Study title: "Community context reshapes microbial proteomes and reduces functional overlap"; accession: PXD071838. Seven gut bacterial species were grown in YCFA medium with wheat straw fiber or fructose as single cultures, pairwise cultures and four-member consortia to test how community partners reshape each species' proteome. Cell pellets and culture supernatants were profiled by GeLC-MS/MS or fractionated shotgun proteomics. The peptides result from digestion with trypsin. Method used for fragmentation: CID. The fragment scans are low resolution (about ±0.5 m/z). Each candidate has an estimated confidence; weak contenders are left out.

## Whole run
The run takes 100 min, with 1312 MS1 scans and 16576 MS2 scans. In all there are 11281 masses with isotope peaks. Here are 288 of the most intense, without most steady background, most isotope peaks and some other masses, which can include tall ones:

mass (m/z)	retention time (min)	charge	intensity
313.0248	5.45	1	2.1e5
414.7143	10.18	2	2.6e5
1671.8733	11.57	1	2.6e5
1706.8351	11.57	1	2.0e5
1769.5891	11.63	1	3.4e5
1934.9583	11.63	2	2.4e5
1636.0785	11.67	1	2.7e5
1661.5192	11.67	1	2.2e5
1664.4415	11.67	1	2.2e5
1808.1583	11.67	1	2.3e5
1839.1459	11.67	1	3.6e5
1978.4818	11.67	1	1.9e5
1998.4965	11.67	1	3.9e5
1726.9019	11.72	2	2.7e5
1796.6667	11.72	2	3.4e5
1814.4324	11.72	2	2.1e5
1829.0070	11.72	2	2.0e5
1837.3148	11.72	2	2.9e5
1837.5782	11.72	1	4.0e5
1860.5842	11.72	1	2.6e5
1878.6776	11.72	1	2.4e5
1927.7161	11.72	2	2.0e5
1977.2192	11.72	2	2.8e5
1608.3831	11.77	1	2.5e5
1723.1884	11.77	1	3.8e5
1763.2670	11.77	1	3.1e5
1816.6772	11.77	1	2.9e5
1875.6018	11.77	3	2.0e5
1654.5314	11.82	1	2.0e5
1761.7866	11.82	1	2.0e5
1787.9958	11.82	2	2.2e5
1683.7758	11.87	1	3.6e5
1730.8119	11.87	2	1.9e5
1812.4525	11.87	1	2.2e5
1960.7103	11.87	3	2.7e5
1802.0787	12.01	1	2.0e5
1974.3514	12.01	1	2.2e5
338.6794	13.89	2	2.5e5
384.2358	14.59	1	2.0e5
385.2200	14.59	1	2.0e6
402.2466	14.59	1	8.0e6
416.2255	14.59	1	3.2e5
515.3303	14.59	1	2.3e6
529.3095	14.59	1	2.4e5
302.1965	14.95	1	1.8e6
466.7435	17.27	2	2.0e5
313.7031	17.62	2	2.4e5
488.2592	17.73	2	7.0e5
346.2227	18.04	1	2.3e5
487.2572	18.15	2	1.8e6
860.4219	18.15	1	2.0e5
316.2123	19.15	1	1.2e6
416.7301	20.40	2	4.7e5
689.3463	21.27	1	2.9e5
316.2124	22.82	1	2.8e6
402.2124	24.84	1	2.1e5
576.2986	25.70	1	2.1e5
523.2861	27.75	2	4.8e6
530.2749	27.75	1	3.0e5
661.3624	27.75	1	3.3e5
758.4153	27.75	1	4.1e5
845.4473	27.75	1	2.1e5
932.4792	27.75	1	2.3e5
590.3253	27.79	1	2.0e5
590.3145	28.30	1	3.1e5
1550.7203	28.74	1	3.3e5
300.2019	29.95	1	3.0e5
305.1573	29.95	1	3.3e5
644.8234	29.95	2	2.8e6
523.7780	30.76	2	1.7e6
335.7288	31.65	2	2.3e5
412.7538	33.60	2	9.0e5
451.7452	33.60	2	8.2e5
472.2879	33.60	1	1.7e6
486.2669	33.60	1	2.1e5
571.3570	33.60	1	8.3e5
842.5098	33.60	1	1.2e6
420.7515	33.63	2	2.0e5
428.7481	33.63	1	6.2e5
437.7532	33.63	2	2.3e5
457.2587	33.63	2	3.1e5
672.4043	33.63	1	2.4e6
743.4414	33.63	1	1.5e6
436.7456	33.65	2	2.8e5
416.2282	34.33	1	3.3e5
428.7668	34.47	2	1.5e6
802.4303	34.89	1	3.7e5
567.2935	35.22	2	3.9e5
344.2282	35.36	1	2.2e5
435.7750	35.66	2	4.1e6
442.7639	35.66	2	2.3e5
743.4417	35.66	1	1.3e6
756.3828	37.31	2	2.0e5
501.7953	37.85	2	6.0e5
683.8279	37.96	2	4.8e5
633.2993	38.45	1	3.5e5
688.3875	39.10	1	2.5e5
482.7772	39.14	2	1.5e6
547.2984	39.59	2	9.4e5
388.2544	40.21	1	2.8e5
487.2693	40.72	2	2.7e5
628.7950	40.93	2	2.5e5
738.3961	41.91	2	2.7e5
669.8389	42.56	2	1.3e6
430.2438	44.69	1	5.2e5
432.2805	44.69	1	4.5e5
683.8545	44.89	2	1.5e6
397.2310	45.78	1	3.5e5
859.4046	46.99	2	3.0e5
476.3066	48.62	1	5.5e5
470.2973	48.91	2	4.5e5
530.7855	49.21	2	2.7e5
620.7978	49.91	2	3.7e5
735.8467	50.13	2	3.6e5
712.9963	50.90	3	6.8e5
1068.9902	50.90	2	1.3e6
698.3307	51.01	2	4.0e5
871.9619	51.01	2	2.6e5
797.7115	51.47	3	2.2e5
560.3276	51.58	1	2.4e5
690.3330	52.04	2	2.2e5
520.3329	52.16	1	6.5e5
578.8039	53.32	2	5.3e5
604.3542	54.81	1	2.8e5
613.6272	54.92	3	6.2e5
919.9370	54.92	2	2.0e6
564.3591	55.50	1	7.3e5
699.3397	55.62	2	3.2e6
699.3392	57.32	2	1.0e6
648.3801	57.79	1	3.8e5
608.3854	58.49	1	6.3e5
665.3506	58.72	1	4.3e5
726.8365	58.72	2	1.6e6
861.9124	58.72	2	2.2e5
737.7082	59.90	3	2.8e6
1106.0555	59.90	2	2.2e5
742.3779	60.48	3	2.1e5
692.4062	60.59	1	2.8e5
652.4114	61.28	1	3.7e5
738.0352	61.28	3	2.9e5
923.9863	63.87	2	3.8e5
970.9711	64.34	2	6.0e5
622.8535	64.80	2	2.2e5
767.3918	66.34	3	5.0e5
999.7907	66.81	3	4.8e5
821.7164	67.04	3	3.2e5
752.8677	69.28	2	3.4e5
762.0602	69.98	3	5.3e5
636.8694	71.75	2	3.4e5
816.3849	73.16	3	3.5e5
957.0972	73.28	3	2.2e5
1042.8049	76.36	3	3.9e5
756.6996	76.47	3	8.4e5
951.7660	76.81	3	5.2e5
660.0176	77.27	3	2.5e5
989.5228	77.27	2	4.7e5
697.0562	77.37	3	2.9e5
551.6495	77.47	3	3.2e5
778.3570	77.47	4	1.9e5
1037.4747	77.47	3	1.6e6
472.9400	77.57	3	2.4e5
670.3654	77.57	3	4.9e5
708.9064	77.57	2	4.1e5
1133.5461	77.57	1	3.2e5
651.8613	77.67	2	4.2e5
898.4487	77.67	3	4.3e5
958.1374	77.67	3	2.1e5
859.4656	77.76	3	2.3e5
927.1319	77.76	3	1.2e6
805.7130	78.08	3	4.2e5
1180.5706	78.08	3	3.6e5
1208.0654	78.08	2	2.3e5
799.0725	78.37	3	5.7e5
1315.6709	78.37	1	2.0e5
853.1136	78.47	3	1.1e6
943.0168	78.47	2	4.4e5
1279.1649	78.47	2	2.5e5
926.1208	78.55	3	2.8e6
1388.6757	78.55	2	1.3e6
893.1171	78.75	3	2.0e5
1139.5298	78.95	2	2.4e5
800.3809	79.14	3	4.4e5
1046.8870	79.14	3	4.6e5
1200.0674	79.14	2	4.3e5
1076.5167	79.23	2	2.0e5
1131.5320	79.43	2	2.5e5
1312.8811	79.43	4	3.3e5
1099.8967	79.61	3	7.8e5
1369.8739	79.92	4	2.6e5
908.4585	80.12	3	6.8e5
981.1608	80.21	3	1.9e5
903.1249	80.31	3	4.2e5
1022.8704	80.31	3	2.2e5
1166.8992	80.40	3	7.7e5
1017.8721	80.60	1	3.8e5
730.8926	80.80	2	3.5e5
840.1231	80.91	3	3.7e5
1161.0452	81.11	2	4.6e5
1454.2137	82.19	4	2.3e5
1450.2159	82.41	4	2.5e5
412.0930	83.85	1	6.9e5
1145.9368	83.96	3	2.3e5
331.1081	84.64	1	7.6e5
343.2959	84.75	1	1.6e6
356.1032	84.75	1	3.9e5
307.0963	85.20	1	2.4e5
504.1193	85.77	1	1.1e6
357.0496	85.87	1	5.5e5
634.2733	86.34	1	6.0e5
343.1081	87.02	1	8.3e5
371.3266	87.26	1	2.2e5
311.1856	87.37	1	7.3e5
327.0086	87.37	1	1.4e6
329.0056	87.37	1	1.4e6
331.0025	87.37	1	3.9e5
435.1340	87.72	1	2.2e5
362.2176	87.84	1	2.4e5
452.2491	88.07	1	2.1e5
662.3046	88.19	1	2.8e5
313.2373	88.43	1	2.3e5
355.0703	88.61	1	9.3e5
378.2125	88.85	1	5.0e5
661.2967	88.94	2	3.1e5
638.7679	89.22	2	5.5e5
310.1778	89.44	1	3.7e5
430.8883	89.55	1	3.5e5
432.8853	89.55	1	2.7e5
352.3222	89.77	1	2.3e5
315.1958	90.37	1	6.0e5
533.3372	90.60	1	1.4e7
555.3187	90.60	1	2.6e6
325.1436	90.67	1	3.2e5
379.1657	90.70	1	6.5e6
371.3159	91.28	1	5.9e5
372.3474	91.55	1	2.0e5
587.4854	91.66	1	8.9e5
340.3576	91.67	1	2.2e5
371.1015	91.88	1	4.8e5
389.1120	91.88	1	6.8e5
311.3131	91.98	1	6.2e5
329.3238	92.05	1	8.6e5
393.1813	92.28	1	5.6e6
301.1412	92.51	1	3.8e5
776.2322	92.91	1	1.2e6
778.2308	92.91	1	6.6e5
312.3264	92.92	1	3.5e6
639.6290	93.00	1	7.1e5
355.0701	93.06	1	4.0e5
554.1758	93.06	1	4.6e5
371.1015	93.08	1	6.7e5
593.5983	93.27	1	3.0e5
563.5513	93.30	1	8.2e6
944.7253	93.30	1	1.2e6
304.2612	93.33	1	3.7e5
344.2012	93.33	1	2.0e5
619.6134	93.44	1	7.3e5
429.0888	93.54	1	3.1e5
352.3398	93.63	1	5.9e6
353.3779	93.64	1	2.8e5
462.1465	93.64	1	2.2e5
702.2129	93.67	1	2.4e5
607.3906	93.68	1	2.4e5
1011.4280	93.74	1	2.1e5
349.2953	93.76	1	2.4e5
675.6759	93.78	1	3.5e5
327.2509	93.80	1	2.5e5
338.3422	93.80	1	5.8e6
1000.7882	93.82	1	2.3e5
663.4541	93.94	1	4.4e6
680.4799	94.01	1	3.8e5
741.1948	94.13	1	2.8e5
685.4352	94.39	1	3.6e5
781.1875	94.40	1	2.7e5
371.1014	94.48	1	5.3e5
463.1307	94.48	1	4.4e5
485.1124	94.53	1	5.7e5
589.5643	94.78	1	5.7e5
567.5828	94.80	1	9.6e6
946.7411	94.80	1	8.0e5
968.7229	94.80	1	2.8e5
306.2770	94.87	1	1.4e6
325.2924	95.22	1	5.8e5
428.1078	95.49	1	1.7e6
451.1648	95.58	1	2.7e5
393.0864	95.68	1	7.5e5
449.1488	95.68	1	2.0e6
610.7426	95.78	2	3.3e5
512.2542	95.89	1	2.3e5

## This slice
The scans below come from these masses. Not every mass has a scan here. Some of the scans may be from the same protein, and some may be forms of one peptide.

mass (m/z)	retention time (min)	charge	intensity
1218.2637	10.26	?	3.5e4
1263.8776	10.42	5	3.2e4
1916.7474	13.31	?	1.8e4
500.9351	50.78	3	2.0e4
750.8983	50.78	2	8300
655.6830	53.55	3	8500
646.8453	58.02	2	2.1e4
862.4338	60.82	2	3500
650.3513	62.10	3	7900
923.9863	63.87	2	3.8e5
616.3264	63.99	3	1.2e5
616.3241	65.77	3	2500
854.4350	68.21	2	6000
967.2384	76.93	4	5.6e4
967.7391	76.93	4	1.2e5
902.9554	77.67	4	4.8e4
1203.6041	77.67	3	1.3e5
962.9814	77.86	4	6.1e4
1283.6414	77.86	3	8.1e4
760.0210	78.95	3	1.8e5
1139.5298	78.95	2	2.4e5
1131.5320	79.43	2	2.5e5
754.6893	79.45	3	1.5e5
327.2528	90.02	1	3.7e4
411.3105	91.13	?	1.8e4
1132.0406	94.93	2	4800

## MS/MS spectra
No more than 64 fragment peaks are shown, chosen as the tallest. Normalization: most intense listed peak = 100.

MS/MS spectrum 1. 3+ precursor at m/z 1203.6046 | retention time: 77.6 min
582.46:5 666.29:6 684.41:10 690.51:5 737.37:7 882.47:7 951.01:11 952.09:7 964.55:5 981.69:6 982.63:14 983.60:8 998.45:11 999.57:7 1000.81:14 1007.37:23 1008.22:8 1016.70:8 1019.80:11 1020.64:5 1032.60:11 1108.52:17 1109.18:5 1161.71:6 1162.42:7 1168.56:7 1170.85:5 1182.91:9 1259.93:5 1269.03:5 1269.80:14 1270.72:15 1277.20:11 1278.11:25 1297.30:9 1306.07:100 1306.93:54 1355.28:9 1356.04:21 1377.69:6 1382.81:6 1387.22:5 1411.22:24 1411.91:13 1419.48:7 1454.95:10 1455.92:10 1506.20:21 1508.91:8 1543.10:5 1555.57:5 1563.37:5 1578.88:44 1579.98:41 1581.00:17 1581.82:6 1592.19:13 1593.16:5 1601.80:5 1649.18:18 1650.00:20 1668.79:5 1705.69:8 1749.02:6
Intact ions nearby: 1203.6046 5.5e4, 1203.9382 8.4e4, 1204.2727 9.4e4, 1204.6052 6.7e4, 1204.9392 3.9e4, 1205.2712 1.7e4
Suggested sequence: QAIDGDTAQVGPQISEHLGIPVISYAEEISVDEK 0.90
Fragment assignments: 690.51 -> y6, 1019.80 -> y9, 1182.91 -> y10, 1269.80 -> y11, 1382.81 -> y12, 1578.88 -> y14, 1749.02 -> y16, 1108.52 -> y20²⁺, 1277.20 -> y23²⁺, 1306.07 -> y24²⁺, 1355.28 -> y25²⁺, 1419.48 -> y26²⁺, 1454.95 -> y27²⁺, 1649.18 -> y31²⁺, 1705.69 -> y32²⁺, 1170.85 -> b23²⁺, 582.46 -> b6-H2O, 684.41 -> b7-NH3, 882.47 -> b9-H2O, 981.69 -> b10-H2O, 982.63 -> b10-NH3, 1007.37 -> b20-H2O²⁺, 983.60 -> b10-NH3 isotope, 1020.64 -> y9 isotope, 1270.72 -> y11 isotope, 1579.98 -> y14 isotope

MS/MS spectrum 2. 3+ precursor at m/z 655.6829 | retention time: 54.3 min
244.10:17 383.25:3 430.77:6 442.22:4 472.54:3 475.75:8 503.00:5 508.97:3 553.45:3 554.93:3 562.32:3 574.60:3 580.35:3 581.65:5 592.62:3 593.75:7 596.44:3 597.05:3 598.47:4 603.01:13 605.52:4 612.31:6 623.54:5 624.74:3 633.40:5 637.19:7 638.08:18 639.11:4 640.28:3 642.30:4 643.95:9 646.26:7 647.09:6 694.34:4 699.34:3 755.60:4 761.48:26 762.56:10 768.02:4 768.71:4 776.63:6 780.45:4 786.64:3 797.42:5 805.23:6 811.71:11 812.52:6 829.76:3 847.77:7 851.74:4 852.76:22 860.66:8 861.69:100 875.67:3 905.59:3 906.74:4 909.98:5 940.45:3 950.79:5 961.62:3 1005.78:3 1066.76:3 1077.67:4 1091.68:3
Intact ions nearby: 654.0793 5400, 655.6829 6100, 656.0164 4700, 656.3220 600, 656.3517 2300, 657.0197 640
Suggested sequence: LKDQYGAEVTVVTM(+15.99)GLPK 0.90
Fragment assignments: 244.10 -> y2, 761.48 -> y7, 860.66 -> y8, 961.62 -> y9, 905.59 -> b8, 503.00 -> b9²⁺, 553.45 -> b10²⁺, 603.01 -> b11²⁺, 861.69 -> b16²⁺, 852.76 -> b16-H2O²⁺, 762.56 -> y7 isotope

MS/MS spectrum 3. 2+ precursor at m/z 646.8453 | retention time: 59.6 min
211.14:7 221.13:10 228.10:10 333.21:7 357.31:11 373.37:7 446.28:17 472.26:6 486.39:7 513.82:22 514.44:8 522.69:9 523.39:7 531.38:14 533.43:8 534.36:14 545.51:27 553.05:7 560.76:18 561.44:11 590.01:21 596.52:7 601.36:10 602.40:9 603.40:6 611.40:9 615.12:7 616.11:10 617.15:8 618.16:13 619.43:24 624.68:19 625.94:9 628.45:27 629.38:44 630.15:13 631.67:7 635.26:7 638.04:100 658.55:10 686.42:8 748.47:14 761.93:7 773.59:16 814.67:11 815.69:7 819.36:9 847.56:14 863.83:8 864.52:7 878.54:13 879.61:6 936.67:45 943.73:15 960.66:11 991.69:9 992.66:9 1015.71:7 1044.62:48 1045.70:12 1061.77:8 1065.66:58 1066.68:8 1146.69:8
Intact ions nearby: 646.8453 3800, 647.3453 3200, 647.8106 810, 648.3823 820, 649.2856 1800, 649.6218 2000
Suggested sequence: NLEYDIVITGR 0.99
Fragment assignments: 333.21 -> y3, 446.28 -> y4, 545.51 -> y5, 658.55 -> y6, 773.59 -> y7, 936.67 -> y8, 1065.66 -> y9, 533.43 -> y9²⁺, 590.01 -> y10²⁺, 357.31 -> b3, 635.26 -> b5, 748.47 -> b6, 847.56 -> b7, 960.66 -> b8, 1061.77 -> b9, 211.14 -> b2-NH3, 1044.62 -> b9-NH3, 638.04 -> precursor-H2O²⁺, 1045.70 -> b9-NH3 isotope, 1066.68 -> y9 isotope

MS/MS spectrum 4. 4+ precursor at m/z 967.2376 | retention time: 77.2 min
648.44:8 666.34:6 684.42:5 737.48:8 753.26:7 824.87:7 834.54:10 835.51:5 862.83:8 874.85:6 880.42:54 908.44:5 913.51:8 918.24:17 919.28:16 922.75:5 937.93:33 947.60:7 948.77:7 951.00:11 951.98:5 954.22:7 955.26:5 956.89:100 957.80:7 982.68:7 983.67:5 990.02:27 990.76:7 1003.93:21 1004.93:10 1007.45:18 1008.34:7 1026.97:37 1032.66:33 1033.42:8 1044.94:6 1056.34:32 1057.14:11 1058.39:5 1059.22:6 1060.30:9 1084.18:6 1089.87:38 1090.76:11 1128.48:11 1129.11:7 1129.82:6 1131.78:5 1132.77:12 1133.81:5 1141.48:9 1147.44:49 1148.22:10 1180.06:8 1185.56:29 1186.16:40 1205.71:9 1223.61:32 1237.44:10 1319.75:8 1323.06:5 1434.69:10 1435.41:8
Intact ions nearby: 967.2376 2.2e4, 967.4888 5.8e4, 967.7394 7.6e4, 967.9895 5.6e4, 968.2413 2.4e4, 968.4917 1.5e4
Suggested sequence: QAIDGDTAQVGPQISEHLGIPVISYAEEISVDEKEK 0.90
Fragment assignments: 648.44 -> y5, 834.54 -> y7, 947.60 -> y8, 1205.71 -> y10, 1003.93 -> y18²⁺, 1060.30 -> y19²⁺, 1128.48 -> y20²⁺, 862.83 -> y23³⁺, 937.93 -> y25³⁺, 1434.69 -> y26²⁺, 956.89 -> y26³⁺, 1032.66 -> y28³⁺, 1089.87 -> y30³⁺, 1185.56 -> y33³⁺, 1056.34 -> b11 or y29³⁺, 835.51 -> y7 isotope

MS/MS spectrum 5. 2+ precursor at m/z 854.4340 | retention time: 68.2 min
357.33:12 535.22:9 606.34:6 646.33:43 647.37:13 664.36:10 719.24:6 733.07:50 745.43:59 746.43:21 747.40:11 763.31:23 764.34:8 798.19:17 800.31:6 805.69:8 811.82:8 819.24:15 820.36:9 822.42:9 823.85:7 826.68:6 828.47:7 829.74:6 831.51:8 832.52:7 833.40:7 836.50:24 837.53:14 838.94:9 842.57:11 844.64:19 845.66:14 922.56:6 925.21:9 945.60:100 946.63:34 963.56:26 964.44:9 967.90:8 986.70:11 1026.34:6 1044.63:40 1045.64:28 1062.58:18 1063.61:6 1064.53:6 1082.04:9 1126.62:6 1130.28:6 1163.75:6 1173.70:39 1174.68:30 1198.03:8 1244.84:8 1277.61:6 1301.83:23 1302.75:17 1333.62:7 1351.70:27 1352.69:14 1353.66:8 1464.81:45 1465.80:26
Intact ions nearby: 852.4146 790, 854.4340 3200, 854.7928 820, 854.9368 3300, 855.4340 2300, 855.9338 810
Suggested sequence: DQYGAEVTVVTMGLPK 0.99
Fragment assignments: 357.33 -> y3, 745.43 -> y7, 844.64 -> y8, 945.60 -> y9, 1044.63 -> y10, 1173.70 -> y11, 1244.84 -> y12, 1301.83 -> y13, 1464.81 -> y14, 733.07 -> y14²⁺, 535.22 -> b5, 664.36 -> b6, 763.31 -> b7, 963.56 -> b9, 1062.58 -> b10, 1163.75 -> b11, 1351.70 -> b13, 826.68 -> y8-H2O, 1277.61 -> b12-NH3, 1333.62 -> b13-H2O, 646.33 -> y6 or b6-H2O, 764.34 -> b7 isotope, 946.63 -> y9 isotope, 964.44 -> b9 isotope, 1045.64 -> y10 isotope, 1063.61 -> b10 isotope, 1174.68 -> y11 isotope, 1302.75 -> y13 isotope, 1352.69 -> b13 isotope, 1465.80 -> y14 isotope

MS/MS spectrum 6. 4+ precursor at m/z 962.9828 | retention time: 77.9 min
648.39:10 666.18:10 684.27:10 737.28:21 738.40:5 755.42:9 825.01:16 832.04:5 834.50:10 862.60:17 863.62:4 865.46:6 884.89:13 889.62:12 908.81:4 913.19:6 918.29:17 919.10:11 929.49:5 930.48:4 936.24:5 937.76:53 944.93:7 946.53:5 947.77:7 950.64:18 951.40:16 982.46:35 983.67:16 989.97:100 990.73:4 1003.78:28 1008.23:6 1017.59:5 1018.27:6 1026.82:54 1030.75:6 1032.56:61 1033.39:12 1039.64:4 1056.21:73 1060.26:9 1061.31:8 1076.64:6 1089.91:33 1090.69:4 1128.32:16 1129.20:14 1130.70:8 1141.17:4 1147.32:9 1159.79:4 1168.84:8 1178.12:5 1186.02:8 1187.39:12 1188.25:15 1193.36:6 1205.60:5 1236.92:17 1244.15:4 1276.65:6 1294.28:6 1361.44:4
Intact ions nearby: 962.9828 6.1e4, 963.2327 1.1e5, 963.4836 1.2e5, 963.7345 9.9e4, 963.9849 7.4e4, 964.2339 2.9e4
Against scan 4, the neutral mass is about 17.02 Da lighter. The peaks in common include scan 4's y5, y7, y18²⁺, y19²⁺, y23³⁺, y25³⁺, y28³⁺ and y30³⁺.
Suggested sequence: (-17.03)-QAIDGDTAQVGPQISEHLGIPVISYAEEISVDEKEK 0.99
Fragment assignments: 648.39 -> y5, 834.50 -> y7, 1076.64 -> y9, 1276.65 -> y11, 1003.78 -> y18²⁺, 1060.26 -> y19²⁺, 1193.36 -> y21²⁺, 1236.92 -> y22²⁺, 825.01 -> y22³⁺, 862.60 -> y23³⁺, 937.76 -> y25³⁺, 989.97 -> y27³⁺, 1032.56 -> y28³⁺, 1089.91 -> y30³⁺, 684.27 -> b7, 755.42 -> b8, 982.46 -> b10, 1039.64 -> b11, 929.49 -> y8-H2O, 666.18 -> b7-H2O, 737.28 -> b8-H2O, 865.46 -> b9-H2O, 1056.21 -> b21²⁺ or y29³⁺, 738.40 -> b8-H2O isotope

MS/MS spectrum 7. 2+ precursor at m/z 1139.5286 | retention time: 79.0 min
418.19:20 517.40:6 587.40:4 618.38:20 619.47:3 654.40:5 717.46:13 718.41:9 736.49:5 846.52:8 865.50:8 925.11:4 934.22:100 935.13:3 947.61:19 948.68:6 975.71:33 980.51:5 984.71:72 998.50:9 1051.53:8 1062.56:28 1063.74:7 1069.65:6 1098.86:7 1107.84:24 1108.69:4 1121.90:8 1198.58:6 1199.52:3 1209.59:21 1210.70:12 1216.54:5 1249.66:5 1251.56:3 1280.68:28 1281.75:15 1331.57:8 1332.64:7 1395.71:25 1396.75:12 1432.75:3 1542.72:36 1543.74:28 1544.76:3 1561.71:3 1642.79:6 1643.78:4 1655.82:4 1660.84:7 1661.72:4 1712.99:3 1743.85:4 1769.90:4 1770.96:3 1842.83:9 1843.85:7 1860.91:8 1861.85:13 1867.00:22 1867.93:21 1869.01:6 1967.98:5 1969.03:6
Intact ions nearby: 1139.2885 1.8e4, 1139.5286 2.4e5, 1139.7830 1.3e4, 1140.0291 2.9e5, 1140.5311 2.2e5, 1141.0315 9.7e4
Suggested sequence: YM(+15.99)TPGGIFDAFDTEVTVWGR 0.99
Fragment assignments: 418.19 -> y3, 517.40 -> y4, 618.38 -> y5, 717.46 -> y6, 846.52 -> y7, 947.61 -> y8, 1062.56 -> y9, 1209.59 -> y10, 1280.68 -> y11, 1395.71 -> y12, 1542.72 -> y13, 1655.82 -> y14, 1712.99 -> y15, 1769.90 -> y16, 1867.00 -> y17, 934.22 -> y17²⁺, 1967.98 -> y18, 984.71 -> y18²⁺, 736.49 -> b7, 998.50 -> b9, 1069.65 -> b10, 1216.54 -> b11, 1331.57 -> b12, 1432.75 -> b13, 1561.71 -> b14, 1660.84 -> b15, 1860.91 -> b17, 925.11 -> y17-H2O²⁺, 975.71 -> y18-H2O²⁺, 865.50 -> b8-H2O, 980.51 -> b9-H2O, 1051.53 -> b10-H2O, 1198.58 -> b11-H2O, 1642.79 -> b15-H2O, 1743.85 -> b16-H2O, 1842.83 -> b17-H2O, 619.47 -> y5 isotope, 948.68 -> y8 isotope, 1063.74 -> y9 isotope, 1199.52 -> b11-H2O isotope, 1210.70 -> y10 isotope, 1281.75 -> y11 isotope, 1332.64 -> b12 isotope, 1396.75 -> y12 isotope, 1543.74 -> y13 isotope, 1661.72 -> b15 isotope, 1770.96 -> y16 isotope, 1843.85 -> b17-H2O isotope, 1867.93 -> y17 isotope, 1969.03 -> y18 isotope

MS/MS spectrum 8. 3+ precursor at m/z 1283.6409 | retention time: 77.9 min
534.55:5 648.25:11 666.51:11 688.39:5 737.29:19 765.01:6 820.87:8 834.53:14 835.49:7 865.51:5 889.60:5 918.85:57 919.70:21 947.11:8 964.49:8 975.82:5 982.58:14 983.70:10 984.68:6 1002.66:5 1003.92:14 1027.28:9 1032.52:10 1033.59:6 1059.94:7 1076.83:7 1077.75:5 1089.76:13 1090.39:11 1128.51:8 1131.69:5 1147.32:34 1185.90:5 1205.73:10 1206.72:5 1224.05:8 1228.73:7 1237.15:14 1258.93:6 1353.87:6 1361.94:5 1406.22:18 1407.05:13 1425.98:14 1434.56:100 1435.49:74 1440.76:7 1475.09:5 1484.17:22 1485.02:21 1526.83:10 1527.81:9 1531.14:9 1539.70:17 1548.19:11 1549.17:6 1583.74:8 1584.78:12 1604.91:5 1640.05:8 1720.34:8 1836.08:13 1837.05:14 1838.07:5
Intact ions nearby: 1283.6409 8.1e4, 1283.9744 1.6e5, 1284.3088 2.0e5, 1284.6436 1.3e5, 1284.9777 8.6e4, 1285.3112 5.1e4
The same neutral mass as scan 6, in a different charge state and at about the same time. Shared peaks include scan 6's b10, y5, y7, y9, y18²⁺, y28³⁺ and y30³⁺.
Suggested sequence: (-17.03)-QAIDGDTAQVGPQISEHLGIPVISYAEEISVDEKEK 0.90
Fragment assignments: 648.25 -> y5, 834.53 -> y7, 1076.83 -> y9, 1205.73 -> y10, 1526.83 -> y13, 1640.05 -> y14, 820.87 -> y14²⁺, 1836.08 -> y16, 918.85 -> y16²⁺, 1003.92 -> y18²⁺, 1406.22 -> y25²⁺, 1434.56 -> y26²⁺, 1484.17 -> y27²⁺, 1548.19 -> y28²⁺, 1032.52 -> y28³⁺, 1583.74 -> y29²⁺, 1089.76 -> y30³⁺, 1720.34 -> y32²⁺, 1147.32 -> y32³⁺, 982.58 -> b10, 1475.09 -> y27-H2O²⁺, 666.51 -> b7-H2O, 737.29 -> b8-H2O, 865.51 -> b9-H2O, 964.49 -> b10-H2O, 835.49 -> y7 isotope, 983.70 -> b10 isotope, 1077.75 -> y9 isotope, 1206.72 -> y10 isotope, 1527.81 -> y13 isotope, 1837.05 -> y16 isotope

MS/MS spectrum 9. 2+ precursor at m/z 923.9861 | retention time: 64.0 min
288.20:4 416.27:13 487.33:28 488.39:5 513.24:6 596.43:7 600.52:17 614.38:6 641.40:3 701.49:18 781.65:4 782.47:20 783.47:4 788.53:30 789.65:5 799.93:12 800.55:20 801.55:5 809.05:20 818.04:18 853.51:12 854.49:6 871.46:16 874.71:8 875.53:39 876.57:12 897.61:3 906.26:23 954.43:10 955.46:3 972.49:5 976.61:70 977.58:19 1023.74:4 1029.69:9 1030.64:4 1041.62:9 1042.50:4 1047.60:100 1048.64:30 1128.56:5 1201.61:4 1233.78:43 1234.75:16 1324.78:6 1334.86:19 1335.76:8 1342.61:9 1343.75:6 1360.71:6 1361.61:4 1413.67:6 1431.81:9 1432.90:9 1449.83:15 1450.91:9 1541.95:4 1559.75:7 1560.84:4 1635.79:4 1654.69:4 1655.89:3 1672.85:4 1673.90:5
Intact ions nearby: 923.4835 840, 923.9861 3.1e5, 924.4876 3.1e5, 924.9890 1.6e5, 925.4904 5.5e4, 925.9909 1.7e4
Suggested sequence: VLGGADTWATSSTIAGAIR 0.99
Fragment assignments: 288.20 -> y2, 416.27 -> y4, 487.33 -> y5, 600.52 -> y6, 701.49 -> y7, 788.53 -> y8, 875.53 -> y9, 976.61 -> y10, 1047.60 -> y11, 1233.78 -> y12, 1334.86 -> y13, 1449.83 -> y14, 818.04 -> y17²⁺, 874.71 -> y18²⁺, 513.24 -> b6, 614.38 -> b7, 800.55 -> b8, 871.46 -> b9, 972.49 -> b10, 1360.71 -> b14, 1431.81 -> b15, 1672.85 -> b18, 1029.69 -> y11-H2O, 809.05 -> y17-H2O²⁺, 596.43 -> b7-H2O, 782.47 -> b8-H2O, 853.51 -> b9-H2O, 1041.62 -> b11-H2O, 1128.56 -> b12-H2O, 1413.67 -> b15-H2O, 1541.95 -> b17-H2O, 488.39 -> y5 isotope, 801.55 -> b8 isotope, 876.57 -> y9 isotope, 977.58 -> y10 isotope, 1042.50 -> b11-H2O isotope, 1048.64 -> y11 isotope, 1234.75 -> y12 isotope, 1335.76 -> y13 isotope, 1361.61 -> b14 isotope, 1450.91 -> y14 isotope

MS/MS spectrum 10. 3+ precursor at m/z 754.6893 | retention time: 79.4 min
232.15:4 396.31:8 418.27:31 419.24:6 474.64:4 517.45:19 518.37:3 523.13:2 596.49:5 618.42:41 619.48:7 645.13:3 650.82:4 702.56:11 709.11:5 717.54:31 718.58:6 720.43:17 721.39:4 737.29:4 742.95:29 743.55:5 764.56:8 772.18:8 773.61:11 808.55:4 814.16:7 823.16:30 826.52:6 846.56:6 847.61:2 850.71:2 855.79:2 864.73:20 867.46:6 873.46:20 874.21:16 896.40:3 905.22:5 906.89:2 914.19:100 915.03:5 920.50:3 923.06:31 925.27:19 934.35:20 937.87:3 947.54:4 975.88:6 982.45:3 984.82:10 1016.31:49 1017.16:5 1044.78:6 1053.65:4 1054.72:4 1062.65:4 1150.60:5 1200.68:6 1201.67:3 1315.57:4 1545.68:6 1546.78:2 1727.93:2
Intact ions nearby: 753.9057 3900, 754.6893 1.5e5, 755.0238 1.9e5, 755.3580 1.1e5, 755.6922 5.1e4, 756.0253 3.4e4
Compared with scan 7, the neutral mass is about 16.00 Da lighter. Shared peaks include scan 7's y4, y5, y6, y7, y8, y9, y17²⁺ and y18²⁺. Shifted by that mass: scan 7's b7 to 720.43, b9 to 982.45, b10 to 1053.65, b11 to 1200.68, b12 to 1315.57.
Suggested sequence: YMTPGGIFDAFDTEVTVWGR 0.99
Fragment assignments: 232.15 -> y2, 418.27 -> y3, 517.45 -> y4, 618.42 -> y5, 717.54 -> y6, 846.56 -> y7, 947.54 -> y8, 1062.65 -> y9, 772.18 -> y13²⁺, 934.35 -> y17²⁺, 984.82 -> y18²⁺, 396.31 -> b3, 720.43 -> b7, 867.46 -> b8, 982.45 -> b9, 1053.65 -> b10, 1200.68 -> b11, 1315.57 -> b12, 709.11 -> b13²⁺, 1545.68 -> b14, 773.61 -> b14²⁺, 823.16 -> b15²⁺, 873.46 -> b16²⁺, 923.06 -> b17²⁺, 1016.31 -> b18²⁺, 596.49 -> y10-H2O²⁺, 925.27 -> y17-H2O²⁺, 702.56 -> b7-H2O, 764.56 -> b14-H2O²⁺, 814.16 -> b15-H2O²⁺, 1727.93 -> b16-H2O, 864.73 -> b16-H2O²⁺, 914.19 -> b17-H2O²⁺, 419.24 -> y3 isotope, 619.48 -> y5 isotope, 718.58 -> y6 isotope, 721.39 -> b7 isotope, 847.61 -> y7 isotope, 1201.67 -> b11 isotope, 1546.78 -> b14 isotope

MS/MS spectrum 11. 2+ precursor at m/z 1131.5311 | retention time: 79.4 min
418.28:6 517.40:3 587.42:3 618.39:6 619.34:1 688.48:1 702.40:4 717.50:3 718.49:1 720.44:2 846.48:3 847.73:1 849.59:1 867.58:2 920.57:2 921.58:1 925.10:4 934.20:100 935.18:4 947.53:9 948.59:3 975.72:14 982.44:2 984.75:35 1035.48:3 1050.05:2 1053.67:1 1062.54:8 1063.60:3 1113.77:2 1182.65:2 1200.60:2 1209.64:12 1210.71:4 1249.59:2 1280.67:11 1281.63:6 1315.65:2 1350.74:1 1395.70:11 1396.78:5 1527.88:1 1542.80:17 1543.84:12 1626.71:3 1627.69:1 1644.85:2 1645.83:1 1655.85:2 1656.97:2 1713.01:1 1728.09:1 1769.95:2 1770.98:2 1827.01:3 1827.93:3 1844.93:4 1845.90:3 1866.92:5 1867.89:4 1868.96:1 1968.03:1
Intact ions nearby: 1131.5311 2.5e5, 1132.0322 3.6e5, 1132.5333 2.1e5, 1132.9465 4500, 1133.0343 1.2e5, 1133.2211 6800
The same neutral mass as scan 10, at another charge and at about the same time. Shared peaks include that scan's y4, y5, y6, y7, y8, y9, y17²⁺ and y18²⁺.
Suggested sequence: YMTPGGIFDAFDTEVTVWGR 0.99
Fragment assignments: 418.28 -> y3, 517.40 -> y4, 618.39 -> y5, 717.50 -> y6, 846.48 -> y7, 947.53 -> y8, 1062.54 -> y9, 1209.64 -> y10, 1280.67 -> y11, 1395.70 -> y12, 1542.80 -> y13, 1769.95 -> y16, 1866.92 -> y17, 934.20 -> y17²⁺, 984.75 -> y18²⁺, 982.44 -> b9, 1200.60 -> b11, 1315.65 -> b12, 1644.85 -> b15, 1844.93 -> b17, 925.10 -> y17-H2O²⁺, 975.72 -> y18-H2O²⁺, 702.40 -> b7-H2O, 1035.48 -> b10-H2O, 1626.71 -> b15-H2O, 1827.01 -> b17-H2O, 619.34 -> y5 isotope, 718.49 -> y6 isotope, 948.59 -> y8 isotope, 1063.60 -> y9 isotope, 1210.71 -> y10 isotope, 1281.63 -> y11 isotope, 1396.78 -> y12 isotope, 1543.84 -> y13 isotope, 1627.69 -> b15-H2O isotope, 1645.83 -> b15 isotope, 1770.98 -> y16 isotope, 1827.93 -> b17-H2O isotope, 1845.90 -> b17 isotope, 1867.89 -> y17 isotope

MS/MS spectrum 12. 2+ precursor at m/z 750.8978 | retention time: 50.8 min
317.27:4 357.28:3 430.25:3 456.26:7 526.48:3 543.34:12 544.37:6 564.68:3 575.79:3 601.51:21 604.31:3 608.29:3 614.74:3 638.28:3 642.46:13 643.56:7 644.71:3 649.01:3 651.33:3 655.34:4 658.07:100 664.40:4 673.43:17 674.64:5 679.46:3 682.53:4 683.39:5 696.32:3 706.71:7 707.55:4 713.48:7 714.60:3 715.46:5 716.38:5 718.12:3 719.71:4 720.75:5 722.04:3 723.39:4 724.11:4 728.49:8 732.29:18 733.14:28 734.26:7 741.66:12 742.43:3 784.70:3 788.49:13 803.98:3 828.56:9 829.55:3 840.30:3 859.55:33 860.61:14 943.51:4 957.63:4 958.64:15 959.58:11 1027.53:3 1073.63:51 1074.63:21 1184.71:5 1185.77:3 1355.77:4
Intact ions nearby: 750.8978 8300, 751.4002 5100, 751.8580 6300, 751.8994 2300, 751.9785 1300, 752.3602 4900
Suggested sequence: ADLKDVADENIGLK 0.99
Fragment assignments: 317.27 -> y3, 673.43 -> y6, 788.49 -> y7, 859.55 -> y8, 958.64 -> y9, 1073.63 -> y10, 601.51 -> y11²⁺, 658.07 -> y12²⁺, 715.46 -> y13²⁺, 543.34 -> b5, 642.46 -> b6, 713.48 -> b7, 828.56 -> b8, 957.63 -> b9, 643.56 -> b6 isotope, 714.60 -> b7 isotope, 829.55 -> b8 isotope, 860.61 -> y8 isotope, 959.58 -> y9 isotope, 1074.63 -> y10 isotope

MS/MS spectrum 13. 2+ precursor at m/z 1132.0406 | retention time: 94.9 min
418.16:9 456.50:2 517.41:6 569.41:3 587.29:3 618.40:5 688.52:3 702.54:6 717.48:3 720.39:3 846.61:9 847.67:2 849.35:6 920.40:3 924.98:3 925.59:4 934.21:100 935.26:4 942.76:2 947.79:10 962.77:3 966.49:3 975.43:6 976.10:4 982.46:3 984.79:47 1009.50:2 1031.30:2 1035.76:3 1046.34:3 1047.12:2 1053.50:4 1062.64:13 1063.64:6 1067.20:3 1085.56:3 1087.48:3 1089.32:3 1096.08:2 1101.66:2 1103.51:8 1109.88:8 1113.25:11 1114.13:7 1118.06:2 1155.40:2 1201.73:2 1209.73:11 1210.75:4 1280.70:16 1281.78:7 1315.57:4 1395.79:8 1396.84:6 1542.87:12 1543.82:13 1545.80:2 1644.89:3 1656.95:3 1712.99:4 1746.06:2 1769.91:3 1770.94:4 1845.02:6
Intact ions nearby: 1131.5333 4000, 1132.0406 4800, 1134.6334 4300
Suggested sequence: YMTPGGIFDAFDTEVTVWGR with an M+1 precursor 0.90
Fragment assignments: 418.16 -> y3, 517.41 -> y4, 618.40 -> y5, 717.48 -> y6, 846.61 -> y7, 947.79 -> y8, 1062.64 -> y9, 1209.73 -> y10, 1280.70 -> y11, 1395.79 -> y12, 1542.87 -> y13, 1712.99 -> y15, 1769.91 -> y16, 934.21 -> y17²⁺, 984.79 -> y18²⁺, 720.39 -> b7, 982.46 -> b9, 1053.50 -> b10, 1315.57 -> b12, 1545.80 -> b14, 1644.89 -> b15, 1845.02 -> b17, 702.54 -> b7-H2O, 847.67 -> y7 isotope, 1063.64 -> y9 isotope, 1210.75 -> y10 isotope, 1281.78 -> y11 isotope, 1396.84 -> y12 isotope, 1543.82 -> y13 isotope

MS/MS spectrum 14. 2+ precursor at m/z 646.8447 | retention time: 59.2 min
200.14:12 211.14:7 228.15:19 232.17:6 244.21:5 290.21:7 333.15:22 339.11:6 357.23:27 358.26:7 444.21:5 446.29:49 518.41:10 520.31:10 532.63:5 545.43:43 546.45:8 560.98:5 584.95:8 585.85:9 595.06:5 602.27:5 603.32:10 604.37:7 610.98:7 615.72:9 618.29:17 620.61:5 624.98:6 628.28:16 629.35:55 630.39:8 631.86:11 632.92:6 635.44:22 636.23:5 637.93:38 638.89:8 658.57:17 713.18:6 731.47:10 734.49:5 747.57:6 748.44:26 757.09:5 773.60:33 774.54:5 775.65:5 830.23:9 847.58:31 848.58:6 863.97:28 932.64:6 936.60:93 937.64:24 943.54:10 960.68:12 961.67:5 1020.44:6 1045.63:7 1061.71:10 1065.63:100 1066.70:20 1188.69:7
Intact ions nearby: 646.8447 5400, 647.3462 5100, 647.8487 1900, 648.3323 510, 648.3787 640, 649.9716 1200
Same precursor as scan 3 and at about the same time. The peaks in common include scan 3's b9, y3, y4, y5, y6, y7, y8 and y9.
Suggested sequence: NLEYDIVITGR 0.99
Fragment assignments: 232.17 -> y2, 333.15 -> y3, 446.29 -> y4, 545.43 -> y5, 658.57 -> y6, 773.60 -> y7, 936.60 -> y8, 1065.63 -> y9, 228.15 -> b2, 357.23 -> b3, 520.31 -> b4, 635.44 -> b5, 748.44 -> b6, 847.58 -> b7, 960.68 -> b8, 1061.71 -> b9, 211.14 -> b2-NH3, 339.11 -> b3-H2O, 618.29 -> b5-NH3, 731.47 -> b6-NH3, 943.54 -> b8-NH3, 200.14 -> a2, 932.64 -> a8, 637.93 -> precursor-H2O²⁺, 358.26 -> b3 isotope, 546.45 -> y5 isotope, 774.54 -> y7 isotope, 848.58 -> b7 isotope, 937.64 -> y8 isotope, 961.67 -> b8 isotope, 1066.70 -> y9 isotope

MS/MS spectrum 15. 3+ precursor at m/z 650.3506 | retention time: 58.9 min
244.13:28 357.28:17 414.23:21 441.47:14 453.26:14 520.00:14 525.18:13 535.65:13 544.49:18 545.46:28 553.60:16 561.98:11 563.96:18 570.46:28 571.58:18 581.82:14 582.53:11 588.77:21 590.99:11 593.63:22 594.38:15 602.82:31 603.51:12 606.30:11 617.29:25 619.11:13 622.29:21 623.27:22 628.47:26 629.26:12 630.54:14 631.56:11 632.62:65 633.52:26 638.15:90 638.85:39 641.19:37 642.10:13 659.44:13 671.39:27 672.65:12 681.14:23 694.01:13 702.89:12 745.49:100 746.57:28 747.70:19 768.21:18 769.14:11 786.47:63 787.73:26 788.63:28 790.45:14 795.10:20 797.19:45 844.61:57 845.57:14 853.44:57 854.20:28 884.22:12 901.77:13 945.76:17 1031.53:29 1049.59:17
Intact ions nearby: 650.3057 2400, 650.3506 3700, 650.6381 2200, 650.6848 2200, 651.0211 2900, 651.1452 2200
Against scan 2, this peptide measures about 16.00 Da lighter. The peaks in common include scan 2's b10²⁺, b11²⁺ and y2. Shifted by that mass, divided by the ion's charge: that scan's b16²⁺ to 853.44, y7 to 745.49, y8 to 844.61, y9 to 945.76.
Suggested sequence: LKDQYGAEVTVVTMGLPK 0.99
Fragment assignments: 244.13 -> y2, 414.23 -> y4, 545.46 -> y5, 745.49 -> y7, 844.61 -> y8, 945.76 -> y9, 623.27 -> y12²⁺, 453.26 -> b8²⁺, 553.60 -> b10²⁺, 602.82 -> b11²⁺, 702.89 -> b13²⁺, 853.44 -> b16²⁺, 357.28 -> y3 or b3, 797.19 -> y15²⁺ or b15²⁺, 746.57 -> y7 isotope, 845.57 -> y8 isotope

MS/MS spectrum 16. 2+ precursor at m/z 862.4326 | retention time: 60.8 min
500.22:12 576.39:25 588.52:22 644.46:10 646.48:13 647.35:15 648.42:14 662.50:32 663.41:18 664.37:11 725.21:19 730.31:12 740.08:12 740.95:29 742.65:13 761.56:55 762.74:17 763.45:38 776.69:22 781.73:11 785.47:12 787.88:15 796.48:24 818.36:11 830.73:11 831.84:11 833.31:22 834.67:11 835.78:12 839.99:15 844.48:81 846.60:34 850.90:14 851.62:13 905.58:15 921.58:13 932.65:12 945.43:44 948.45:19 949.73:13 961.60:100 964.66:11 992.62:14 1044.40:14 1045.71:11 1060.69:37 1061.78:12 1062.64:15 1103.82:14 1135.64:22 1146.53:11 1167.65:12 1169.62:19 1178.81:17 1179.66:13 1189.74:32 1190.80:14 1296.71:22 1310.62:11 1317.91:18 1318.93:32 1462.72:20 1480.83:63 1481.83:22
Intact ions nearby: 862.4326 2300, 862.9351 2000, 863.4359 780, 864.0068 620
Compared with scan 5, this peptide measures about 16.00 Da heavier. Recurring here: scan 5's b6, b7 and b10. Moved by the same mass: that scan's y7 to 761.56, y9 to 961.60, y10 to 1060.69, y11 to 1189.74, y13 to 1317.91.
Suggested sequence: DQYGAEVTVVTM(+15.99)GLPK 0.99
Fragment assignments: 662.50 -> y6, 761.56 -> y7, 961.60 -> y9, 1060.69 -> y10, 1189.74 -> y11, 1317.91 -> y13, 1480.83 -> y14, 740.95 -> y14²⁺, 664.37 -> b6, 763.45 -> b7, 1062.64 -> b10, 1310.62 -> b12, 644.46 -> y6-H2O, 647.35 -> b6-NH3, 1146.53 -> b11-NH3, 1135.64 -> a11, 663.41 -> y6 isotope, 762.74 -> y7 isotope, 1061.78 -> y10 isotope, 1190.80 -> y11 isotope, 1481.83 -> y14 isotope

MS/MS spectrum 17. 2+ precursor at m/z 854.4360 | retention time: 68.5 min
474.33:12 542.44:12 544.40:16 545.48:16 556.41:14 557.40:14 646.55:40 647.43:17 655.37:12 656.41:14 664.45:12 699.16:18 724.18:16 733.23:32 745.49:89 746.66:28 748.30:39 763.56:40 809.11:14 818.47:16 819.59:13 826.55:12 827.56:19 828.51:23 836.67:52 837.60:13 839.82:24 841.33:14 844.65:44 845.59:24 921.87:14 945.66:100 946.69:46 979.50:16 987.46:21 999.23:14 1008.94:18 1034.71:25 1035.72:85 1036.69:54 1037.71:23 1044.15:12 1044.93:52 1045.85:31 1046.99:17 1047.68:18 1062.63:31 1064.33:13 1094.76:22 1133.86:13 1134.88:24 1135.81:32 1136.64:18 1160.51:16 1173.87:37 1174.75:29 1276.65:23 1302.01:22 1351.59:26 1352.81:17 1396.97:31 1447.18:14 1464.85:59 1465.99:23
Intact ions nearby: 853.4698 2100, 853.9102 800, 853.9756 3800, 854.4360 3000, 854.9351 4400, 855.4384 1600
Same precursor as scan 5 and at about the same time. Shared peaks include scan 5's b13, y7, y8, y9, y10, y11, y13 and y14²⁺.
Suggested sequence: DQYGAEVTVVTMGLPK 0.99
Fragment assignments: 545.48 -> y5, 646.55 -> y6, 745.49 -> y7, 844.65 -> y8, 945.66 -> y9, 1044.93 -> y10, 1173.87 -> y11, 1302.01 -> y13, 733.23 -> y14²⁺, 664.45 -> b6, 763.56 -> b7, 1062.63 -> b10, 1351.59 -> b13, 826.55 -> y8-H2O, 827.56 -> y8-NH3, 1276.65 -> b12-H2O, 1464.85 -> y14 or b14, 746.66 -> y7 isotope, 946.69 -> y9 isotope, 1045.85 -> y10 isotope, 1174.75 -> y11 isotope

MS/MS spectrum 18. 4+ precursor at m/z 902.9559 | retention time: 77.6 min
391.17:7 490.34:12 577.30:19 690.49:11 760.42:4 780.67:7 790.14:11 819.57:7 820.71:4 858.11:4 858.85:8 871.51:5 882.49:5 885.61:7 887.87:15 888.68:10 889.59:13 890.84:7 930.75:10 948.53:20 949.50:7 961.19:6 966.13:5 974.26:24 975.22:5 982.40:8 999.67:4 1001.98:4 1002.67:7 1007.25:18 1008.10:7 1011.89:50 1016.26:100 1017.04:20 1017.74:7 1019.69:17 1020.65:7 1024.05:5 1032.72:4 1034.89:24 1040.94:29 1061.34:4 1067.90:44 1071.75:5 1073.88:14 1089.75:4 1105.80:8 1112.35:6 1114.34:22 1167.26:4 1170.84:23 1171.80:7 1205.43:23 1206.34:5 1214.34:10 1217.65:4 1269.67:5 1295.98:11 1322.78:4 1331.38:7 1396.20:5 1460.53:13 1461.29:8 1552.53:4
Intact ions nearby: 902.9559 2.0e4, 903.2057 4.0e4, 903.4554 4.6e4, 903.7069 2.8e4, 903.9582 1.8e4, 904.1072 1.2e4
The same neutral mass as scan 1, at another charge and at about the same time. The peaks in common include scan 1's b23²⁺, y6, y9 and y11.
Suggested sequence: QAIDGDTAQVGPQISEHLGIPVISYAEEISVDEK 0.90
Fragment assignments: 391.17 -> y3, 490.34 -> y4, 577.30 -> y5, 690.49 -> y6, 819.57 -> y7, 948.53 -> y8, 1019.69 -> y9, 1269.67 -> y11, 790.14 -> y14²⁺, 999.67 -> b10, 1016.26 -> b20²⁺, 1114.34 -> b22²⁺, 1170.84 -> b23²⁺, 1214.34 -> b24²⁺, 1295.98 -> b25²⁺, 1331.38 -> b26²⁺, 1460.53 -> b28²⁺, 882.49 -> b9-H2O, 1007.25 -> b20-H2O²⁺, 1205.43 -> b24-H2O²⁺, 820.71 -> y7 isotope, 949.50 -> y8 isotope, 1020.65 -> y9 isotope

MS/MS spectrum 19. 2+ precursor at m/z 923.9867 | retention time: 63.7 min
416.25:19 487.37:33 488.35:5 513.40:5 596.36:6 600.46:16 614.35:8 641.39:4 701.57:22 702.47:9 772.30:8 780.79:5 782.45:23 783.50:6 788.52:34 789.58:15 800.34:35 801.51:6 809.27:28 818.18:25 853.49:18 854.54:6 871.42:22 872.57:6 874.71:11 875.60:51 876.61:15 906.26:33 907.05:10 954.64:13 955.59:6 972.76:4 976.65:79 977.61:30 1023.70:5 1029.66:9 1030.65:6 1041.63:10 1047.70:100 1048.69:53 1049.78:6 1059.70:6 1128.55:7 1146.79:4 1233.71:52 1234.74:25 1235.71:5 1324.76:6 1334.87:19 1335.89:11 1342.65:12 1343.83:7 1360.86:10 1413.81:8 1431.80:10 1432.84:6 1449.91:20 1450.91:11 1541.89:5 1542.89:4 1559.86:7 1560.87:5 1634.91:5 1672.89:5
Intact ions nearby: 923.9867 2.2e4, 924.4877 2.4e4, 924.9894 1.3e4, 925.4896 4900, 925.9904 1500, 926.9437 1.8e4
Same precursor as scan 9 and at about the same time. Recurring here: that scan's y9, y10, y11, y12, y13, y14, y17²⁺ and y18²⁺.
Suggested sequence: VLGGADTWATSSTIAGAIR 0.99
Fragment assignments: 416.25 -> y4, 487.37 -> y5, 600.46 -> y6, 701.57 -> y7, 788.52 -> y8, 875.60 -> y9, 976.65 -> y10, 1047.70 -> y11, 1233.71 -> y12, 1334.87 -> y13, 1449.91 -> y14, 1634.91 -> y17, 818.18 -> y17²⁺, 874.71 -> y18²⁺, 513.40 -> b6, 614.35 -> b7, 800.34 -> b8, 871.42 -> b9, 972.76 -> b10, 1059.70 -> b11, 1146.79 -> b12, 1360.86 -> b14, 1431.80 -> b15, 1672.89 -> b18, 1029.66 -> y11-H2O, 809.27 -> y17-H2O²⁺, 596.36 -> b7-H2O, 782.45 -> b8-H2O, 853.49 -> b9-H2O, 954.64 -> b10-H2O, 1041.63 -> b11-H2O, 1128.55 -> b12-H2O, 1342.65 -> b14-H2O, 1413.81 -> b15-H2O, 1541.89 -> b17-H2O, 772.30 -> a8, 488.35 -> y5 isotope, 702.47 -> y7 isotope, 783.50 -> b8-H2O isotope, 789.58 -> y8 isotope, 801.51 -> b8 isotope, 854.54 -> b9-H2O isotope, 872.57 -> b9 isotope, 876.61 -> y9 isotope, 955.59 -> b10-H2O isotope, 977.61 -> y10 isotope, 1048.69 -> y11 isotope, 1234.74 -> y12 isotope, 1335.89 -> y13 isotope, 1343.83 -> b14-H2O isotope, 1450.91 -> y14 isotope, 1542.89 -> b17-H2O isotope

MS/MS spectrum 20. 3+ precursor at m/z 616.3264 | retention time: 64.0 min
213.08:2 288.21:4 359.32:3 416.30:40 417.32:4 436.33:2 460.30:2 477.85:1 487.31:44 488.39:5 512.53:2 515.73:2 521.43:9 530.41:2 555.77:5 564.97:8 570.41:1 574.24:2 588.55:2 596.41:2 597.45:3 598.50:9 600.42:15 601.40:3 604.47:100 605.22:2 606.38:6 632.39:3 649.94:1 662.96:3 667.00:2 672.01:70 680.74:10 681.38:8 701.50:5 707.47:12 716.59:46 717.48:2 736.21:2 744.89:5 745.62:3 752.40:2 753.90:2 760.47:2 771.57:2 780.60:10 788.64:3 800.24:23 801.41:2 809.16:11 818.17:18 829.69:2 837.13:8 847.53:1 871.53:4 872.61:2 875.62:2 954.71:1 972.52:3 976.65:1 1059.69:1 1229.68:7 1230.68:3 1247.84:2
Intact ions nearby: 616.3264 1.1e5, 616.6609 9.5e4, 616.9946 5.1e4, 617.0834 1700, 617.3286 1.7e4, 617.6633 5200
The same neutral mass as scan 9, at another charge and at about the same time. Shared peaks include scan 9's b10, y2, y4, y5, y6, y7, y8 and y17²⁺.
Suggested sequence: VLGGADTWATSSTIAGAIR 0.99
Fragment assignments: 288.21 -> y2, 359.32 -> y3, 416.30 -> y4, 487.31 -> y5, 600.42 -> y6, 701.50 -> y7, 788.64 -> y8, 818.17 -> y17²⁺, 800.24 -> b8, 871.53 -> b9, 972.52 -> b10, 680.74 -> b14²⁺, 716.59 -> b15²⁺, 744.89 -> b16²⁺, 837.13 -> b18²⁺, 809.16 -> y17-H2O²⁺, 521.43 -> b11-H2O²⁺, 564.97 -> b12-H2O²⁺, 1229.68 -> b13-H2O, 672.01 -> b14-H2O²⁺, 707.47 -> b15-H2O²⁺, 780.60 -> b17²⁺ or y16-H2O²⁺, 417.32 -> y4 isotope, 488.39 -> y5 isotope, 601.40 -> y6 isotope, 801.41 -> b8 isotope, 872.61 -> b9 isotope, 1230.68 -> b13-H2O isotope

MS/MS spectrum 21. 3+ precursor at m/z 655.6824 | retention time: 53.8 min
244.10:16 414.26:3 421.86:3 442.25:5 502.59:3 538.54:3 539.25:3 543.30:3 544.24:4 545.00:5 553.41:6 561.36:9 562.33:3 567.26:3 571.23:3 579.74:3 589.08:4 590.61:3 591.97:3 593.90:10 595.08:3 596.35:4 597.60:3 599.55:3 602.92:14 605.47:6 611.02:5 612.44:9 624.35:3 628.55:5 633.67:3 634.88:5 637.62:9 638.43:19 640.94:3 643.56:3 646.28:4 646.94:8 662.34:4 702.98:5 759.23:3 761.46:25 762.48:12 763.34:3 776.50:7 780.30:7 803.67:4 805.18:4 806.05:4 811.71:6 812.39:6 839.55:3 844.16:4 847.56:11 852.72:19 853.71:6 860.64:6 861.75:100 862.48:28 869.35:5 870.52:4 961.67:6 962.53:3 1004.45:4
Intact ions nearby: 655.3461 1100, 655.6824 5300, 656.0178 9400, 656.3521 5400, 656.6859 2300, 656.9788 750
The same precursor as scan 2 and at about the same time. The peaks in common include that scan's b10²⁺, b11²⁺, b16²⁺, y2, y7, y8 and y9.
Suggested sequence: LKDQYGAEVTVVTM(+15.99)GLPK 0.99
Fragment assignments: 244.10 -> y2, 414.26 -> y4, 561.36 -> y5, 662.34 -> y6, 761.46 -> y7, 860.64 -> y8, 961.67 -> y9, 862.48 -> y16²⁺, 553.41 -> b10²⁺, 602.92 -> b11²⁺, 702.98 -> b13²⁺, 861.75 -> b16²⁺, 593.90 -> b11-H2O²⁺, 852.72 -> b16-H2O²⁺, 562.33 -> y5 isotope, 762.48 -> y7 isotope, 962.53 -> y9 isotope

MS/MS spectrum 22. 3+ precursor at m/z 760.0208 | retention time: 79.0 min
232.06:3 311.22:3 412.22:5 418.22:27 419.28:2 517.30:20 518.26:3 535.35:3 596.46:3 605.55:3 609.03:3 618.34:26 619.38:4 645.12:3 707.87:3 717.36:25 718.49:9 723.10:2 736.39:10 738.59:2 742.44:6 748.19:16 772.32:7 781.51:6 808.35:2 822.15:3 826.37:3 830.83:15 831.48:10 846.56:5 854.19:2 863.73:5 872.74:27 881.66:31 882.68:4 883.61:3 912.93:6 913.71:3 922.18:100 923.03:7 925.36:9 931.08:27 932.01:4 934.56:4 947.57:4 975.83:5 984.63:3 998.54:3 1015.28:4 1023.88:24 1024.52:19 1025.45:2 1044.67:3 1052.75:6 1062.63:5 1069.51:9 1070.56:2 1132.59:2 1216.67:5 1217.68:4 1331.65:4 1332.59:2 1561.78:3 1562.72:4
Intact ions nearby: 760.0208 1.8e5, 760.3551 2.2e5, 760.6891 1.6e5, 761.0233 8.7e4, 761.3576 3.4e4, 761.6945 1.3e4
Same neutral mass as scan 7, at another charge and at about the same time. Shared peaks include scan 7's y3, y4, y5, y6, y7, y8, y9 and y18²⁺.
Suggested sequence: YM(+15.99)TPGGIFDAFDTEVTVWGR 0.99
Fragment assignments: 232.06 -> y2, 418.22 -> y3, 517.30 -> y4, 618.34 -> y5, 717.36 -> y6, 846.56 -> y7, 947.57 -> y8, 1062.63 -> y9, 605.55 -> y10²⁺, 984.63 -> y18²⁺, 311.22 -> b2, 412.22 -> b3, 736.39 -> b7, 998.54 -> b9, 1069.51 -> b10, 535.35 -> b10²⁺, 1216.67 -> b11, 1331.65 -> b12, 1561.78 -> b14, 781.51 -> b14²⁺, 830.83 -> b15²⁺, 881.66 -> b16²⁺, 931.08 -> b17²⁺, 1023.88 -> b18²⁺, 707.87 -> b13-H2O²⁺, 922.18 -> b17-H2O²⁺, 872.74 -> b16-H2O²⁺ or b16-NH3²⁺, 925.36 -> y17-NH3²⁺ or y17-H2O²⁺, 419.28 -> y3 isotope, 518.26 -> y4 isotope, 619.38 -> y5 isotope, 718.49 -> y6 isotope, 1070.56 -> b10 isotope, 1217.68 -> b11 isotope, 1332.59 -> b12 isotope

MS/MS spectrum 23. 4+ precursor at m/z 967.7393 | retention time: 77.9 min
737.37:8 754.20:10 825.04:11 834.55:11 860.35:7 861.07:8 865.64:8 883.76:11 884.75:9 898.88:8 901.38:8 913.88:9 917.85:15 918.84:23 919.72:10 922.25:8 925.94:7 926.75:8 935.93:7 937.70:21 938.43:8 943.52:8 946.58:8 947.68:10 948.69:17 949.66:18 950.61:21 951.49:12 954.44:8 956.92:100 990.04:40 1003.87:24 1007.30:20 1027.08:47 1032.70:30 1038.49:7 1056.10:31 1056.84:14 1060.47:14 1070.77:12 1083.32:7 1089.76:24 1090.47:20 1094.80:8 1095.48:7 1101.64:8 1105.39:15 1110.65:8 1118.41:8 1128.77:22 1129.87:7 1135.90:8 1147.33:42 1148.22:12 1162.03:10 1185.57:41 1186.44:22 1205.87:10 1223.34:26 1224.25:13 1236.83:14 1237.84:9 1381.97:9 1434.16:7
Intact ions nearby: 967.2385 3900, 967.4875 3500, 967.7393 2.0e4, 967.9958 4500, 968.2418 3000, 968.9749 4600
Suggested sequence: QAIDGDTAQVGPQISEHLGIPVISYAEEISVDEKEK with an M+2 precursor 0.80 / other 0.20
Fragment assignments: 834.55 -> y7, 947.68 -> y8, 1003.87 -> y18²⁺, 1128.77 -> y20²⁺, 1236.83 -> y22²⁺, 825.04 -> y22³⁺, 937.70 -> y25³⁺, 1434.16 -> y26²⁺, 956.92 -> y26³⁺, 1089.76 -> y30³⁺, 1147.33 -> y32³⁺, 1185.57 -> y33³⁺, 1038.49 -> b11-H2O

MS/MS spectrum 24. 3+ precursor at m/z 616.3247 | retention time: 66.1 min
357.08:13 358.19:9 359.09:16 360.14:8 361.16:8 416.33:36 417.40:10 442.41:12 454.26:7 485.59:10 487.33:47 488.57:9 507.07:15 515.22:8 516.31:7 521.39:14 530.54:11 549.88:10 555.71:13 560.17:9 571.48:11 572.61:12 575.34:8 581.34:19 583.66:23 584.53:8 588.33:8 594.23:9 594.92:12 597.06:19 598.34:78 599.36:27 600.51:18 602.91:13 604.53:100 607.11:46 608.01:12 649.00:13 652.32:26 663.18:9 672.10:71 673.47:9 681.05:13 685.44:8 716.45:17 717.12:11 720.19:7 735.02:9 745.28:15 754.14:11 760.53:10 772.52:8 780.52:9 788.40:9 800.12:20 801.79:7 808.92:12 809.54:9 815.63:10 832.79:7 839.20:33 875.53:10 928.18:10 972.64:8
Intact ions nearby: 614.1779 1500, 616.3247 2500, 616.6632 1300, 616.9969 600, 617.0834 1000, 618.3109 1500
The same precursor as scan 20, but 2 min later. The peaks in common include scan 20's b10, b14²⁺, y3, y4, y5 and y8.
Suggested sequence: VLGGADTWATSSTIAGAIR 0.99
Fragment assignments: 359.09 -> y3, 416.33 -> y4, 487.33 -> y5, 788.40 -> y8, 875.53 -> y9, 972.64 -> b10, 530.54 -> b11²⁺, 681.05 -> b14²⁺, 515.22 -> y11-H2O²⁺, 672.10 -> b14-H2O²⁺, 716.45 -> b15²⁺ or y14-H2O²⁺, 780.52 -> b17²⁺ or y16-H2O²⁺, 417.40 -> y4 isotope

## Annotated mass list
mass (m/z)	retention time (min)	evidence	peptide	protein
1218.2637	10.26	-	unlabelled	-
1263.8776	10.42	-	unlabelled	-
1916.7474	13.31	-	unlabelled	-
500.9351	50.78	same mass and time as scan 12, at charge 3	ADLKDVADENIGLK	Electron transfer flavoprotein small subunit (A0A1M6DGJ7)
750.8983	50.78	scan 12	ADLKDVADENIGLK	Electron transfer flavoprotein small subunit (A0A1M6DGJ7)
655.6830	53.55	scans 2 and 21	LKDQYGAEVTVVTM(+15.99)GLPK	Electron transfer flavoprotein small subunit (A0A1M6DGJ7)
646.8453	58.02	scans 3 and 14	NLEYDIVITGR	Electron transfer flavoprotein small subunit (A0A1M6DGJ7)
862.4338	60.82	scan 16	DQYGAEVTVVTM(+15.99)GLPK	Electron transfer flavoprotein small subunit (A0A1M6DGJ7)
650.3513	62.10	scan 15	LKDQYGAEVTVVTMGLPK	Electron transfer flavoprotein small subunit (A0A1M6DGJ7)
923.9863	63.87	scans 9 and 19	VLGGADTWATSSTIAGAIR	Electron transfer flavoprotein small subunit (A0A1M6DGJ7)
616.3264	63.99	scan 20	VLGGADTWATSSTIAGAIR	Electron transfer flavoprotein small subunit (A0A1M6DGJ7)
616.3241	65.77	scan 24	VLGGADTWATSSTIAGAIR	Electron transfer flavoprotein small subunit (A0A1M6DGJ7)
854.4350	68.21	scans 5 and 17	DQYGAEVTVVTMGLPK	Electron transfer flavoprotein small subunit (A0A1M6DGJ7)
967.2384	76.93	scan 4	QAIDGDTAQVGPQISEHLGIPVISYAEEISVDEKEK	Electron transfer flavoprotein small subunit (A0A1M6DGJ7)
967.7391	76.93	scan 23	QAIDGDTAQVGPQISEHLGIPVISYAEEISVDEKEK with an M+2 precursor (uncertain)	Electron transfer flavoprotein small subunit (A0A1M6DGJ7), if the peptide is right
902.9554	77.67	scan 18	QAIDGDTAQVGPQISEHLGIPVISYAEEISVDEK	Electron transfer flavoprotein small subunit (A0A1M6DGJ7)
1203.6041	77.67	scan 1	QAIDGDTAQVGPQISEHLGIPVISYAEEISVDEK	Electron transfer flavoprotein small subunit (A0A1M6DGJ7)
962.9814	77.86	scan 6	(-17.03)-QAIDGDTAQVGPQISEHLGIPVISYAEEISVDEKEK	Electron transfer flavoprotein small subunit (A0A1M6DGJ7)
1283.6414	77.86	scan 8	(-17.03)-QAIDGDTAQVGPQISEHLGIPVISYAEEISVDEKEK	Electron transfer flavoprotein small subunit (A0A1M6DGJ7)
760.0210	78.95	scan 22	YM(+15.99)TPGGIFDAFDTEVTVWGR	Electron transfer flavoprotein small subunit (A0A1M6DGJ7)
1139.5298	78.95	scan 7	YM(+15.99)TPGGIFDAFDTEVTVWGR	Electron transfer flavoprotein small subunit (A0A1M6DGJ7)
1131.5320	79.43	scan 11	YMTPGGIFDAFDTEVTVWGR	Electron transfer flavoprotein small subunit (A0A1M6DGJ7)
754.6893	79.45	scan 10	YMTPGGIFDAFDTEVTVWGR	Electron transfer flavoprotein small subunit (A0A1M6DGJ7)
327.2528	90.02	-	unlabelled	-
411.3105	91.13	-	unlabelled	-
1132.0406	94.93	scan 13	YMTPGGIFDAFDTEVTVWGR with an M+1 precursor	Electron transfer flavoprotein small subunit (A0A1M6DGJ7)

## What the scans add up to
- Scans 1, 2, 3, 4, 5, 6, 7, 8, 9, 10, 11, 12, 13, 14, 15, 16, 17, 18, 19, 20, 21, 22 and 24: 8 peptides of Electron transfer flavoprotein small subunit (SAMN02745229_03519, A0A1M6DGJ7, Butyrivibrio fibrisolvens). These scans cover residues 48-65, 88-153 and 187-220 of its 263 residues. Scan 23 may belong here too.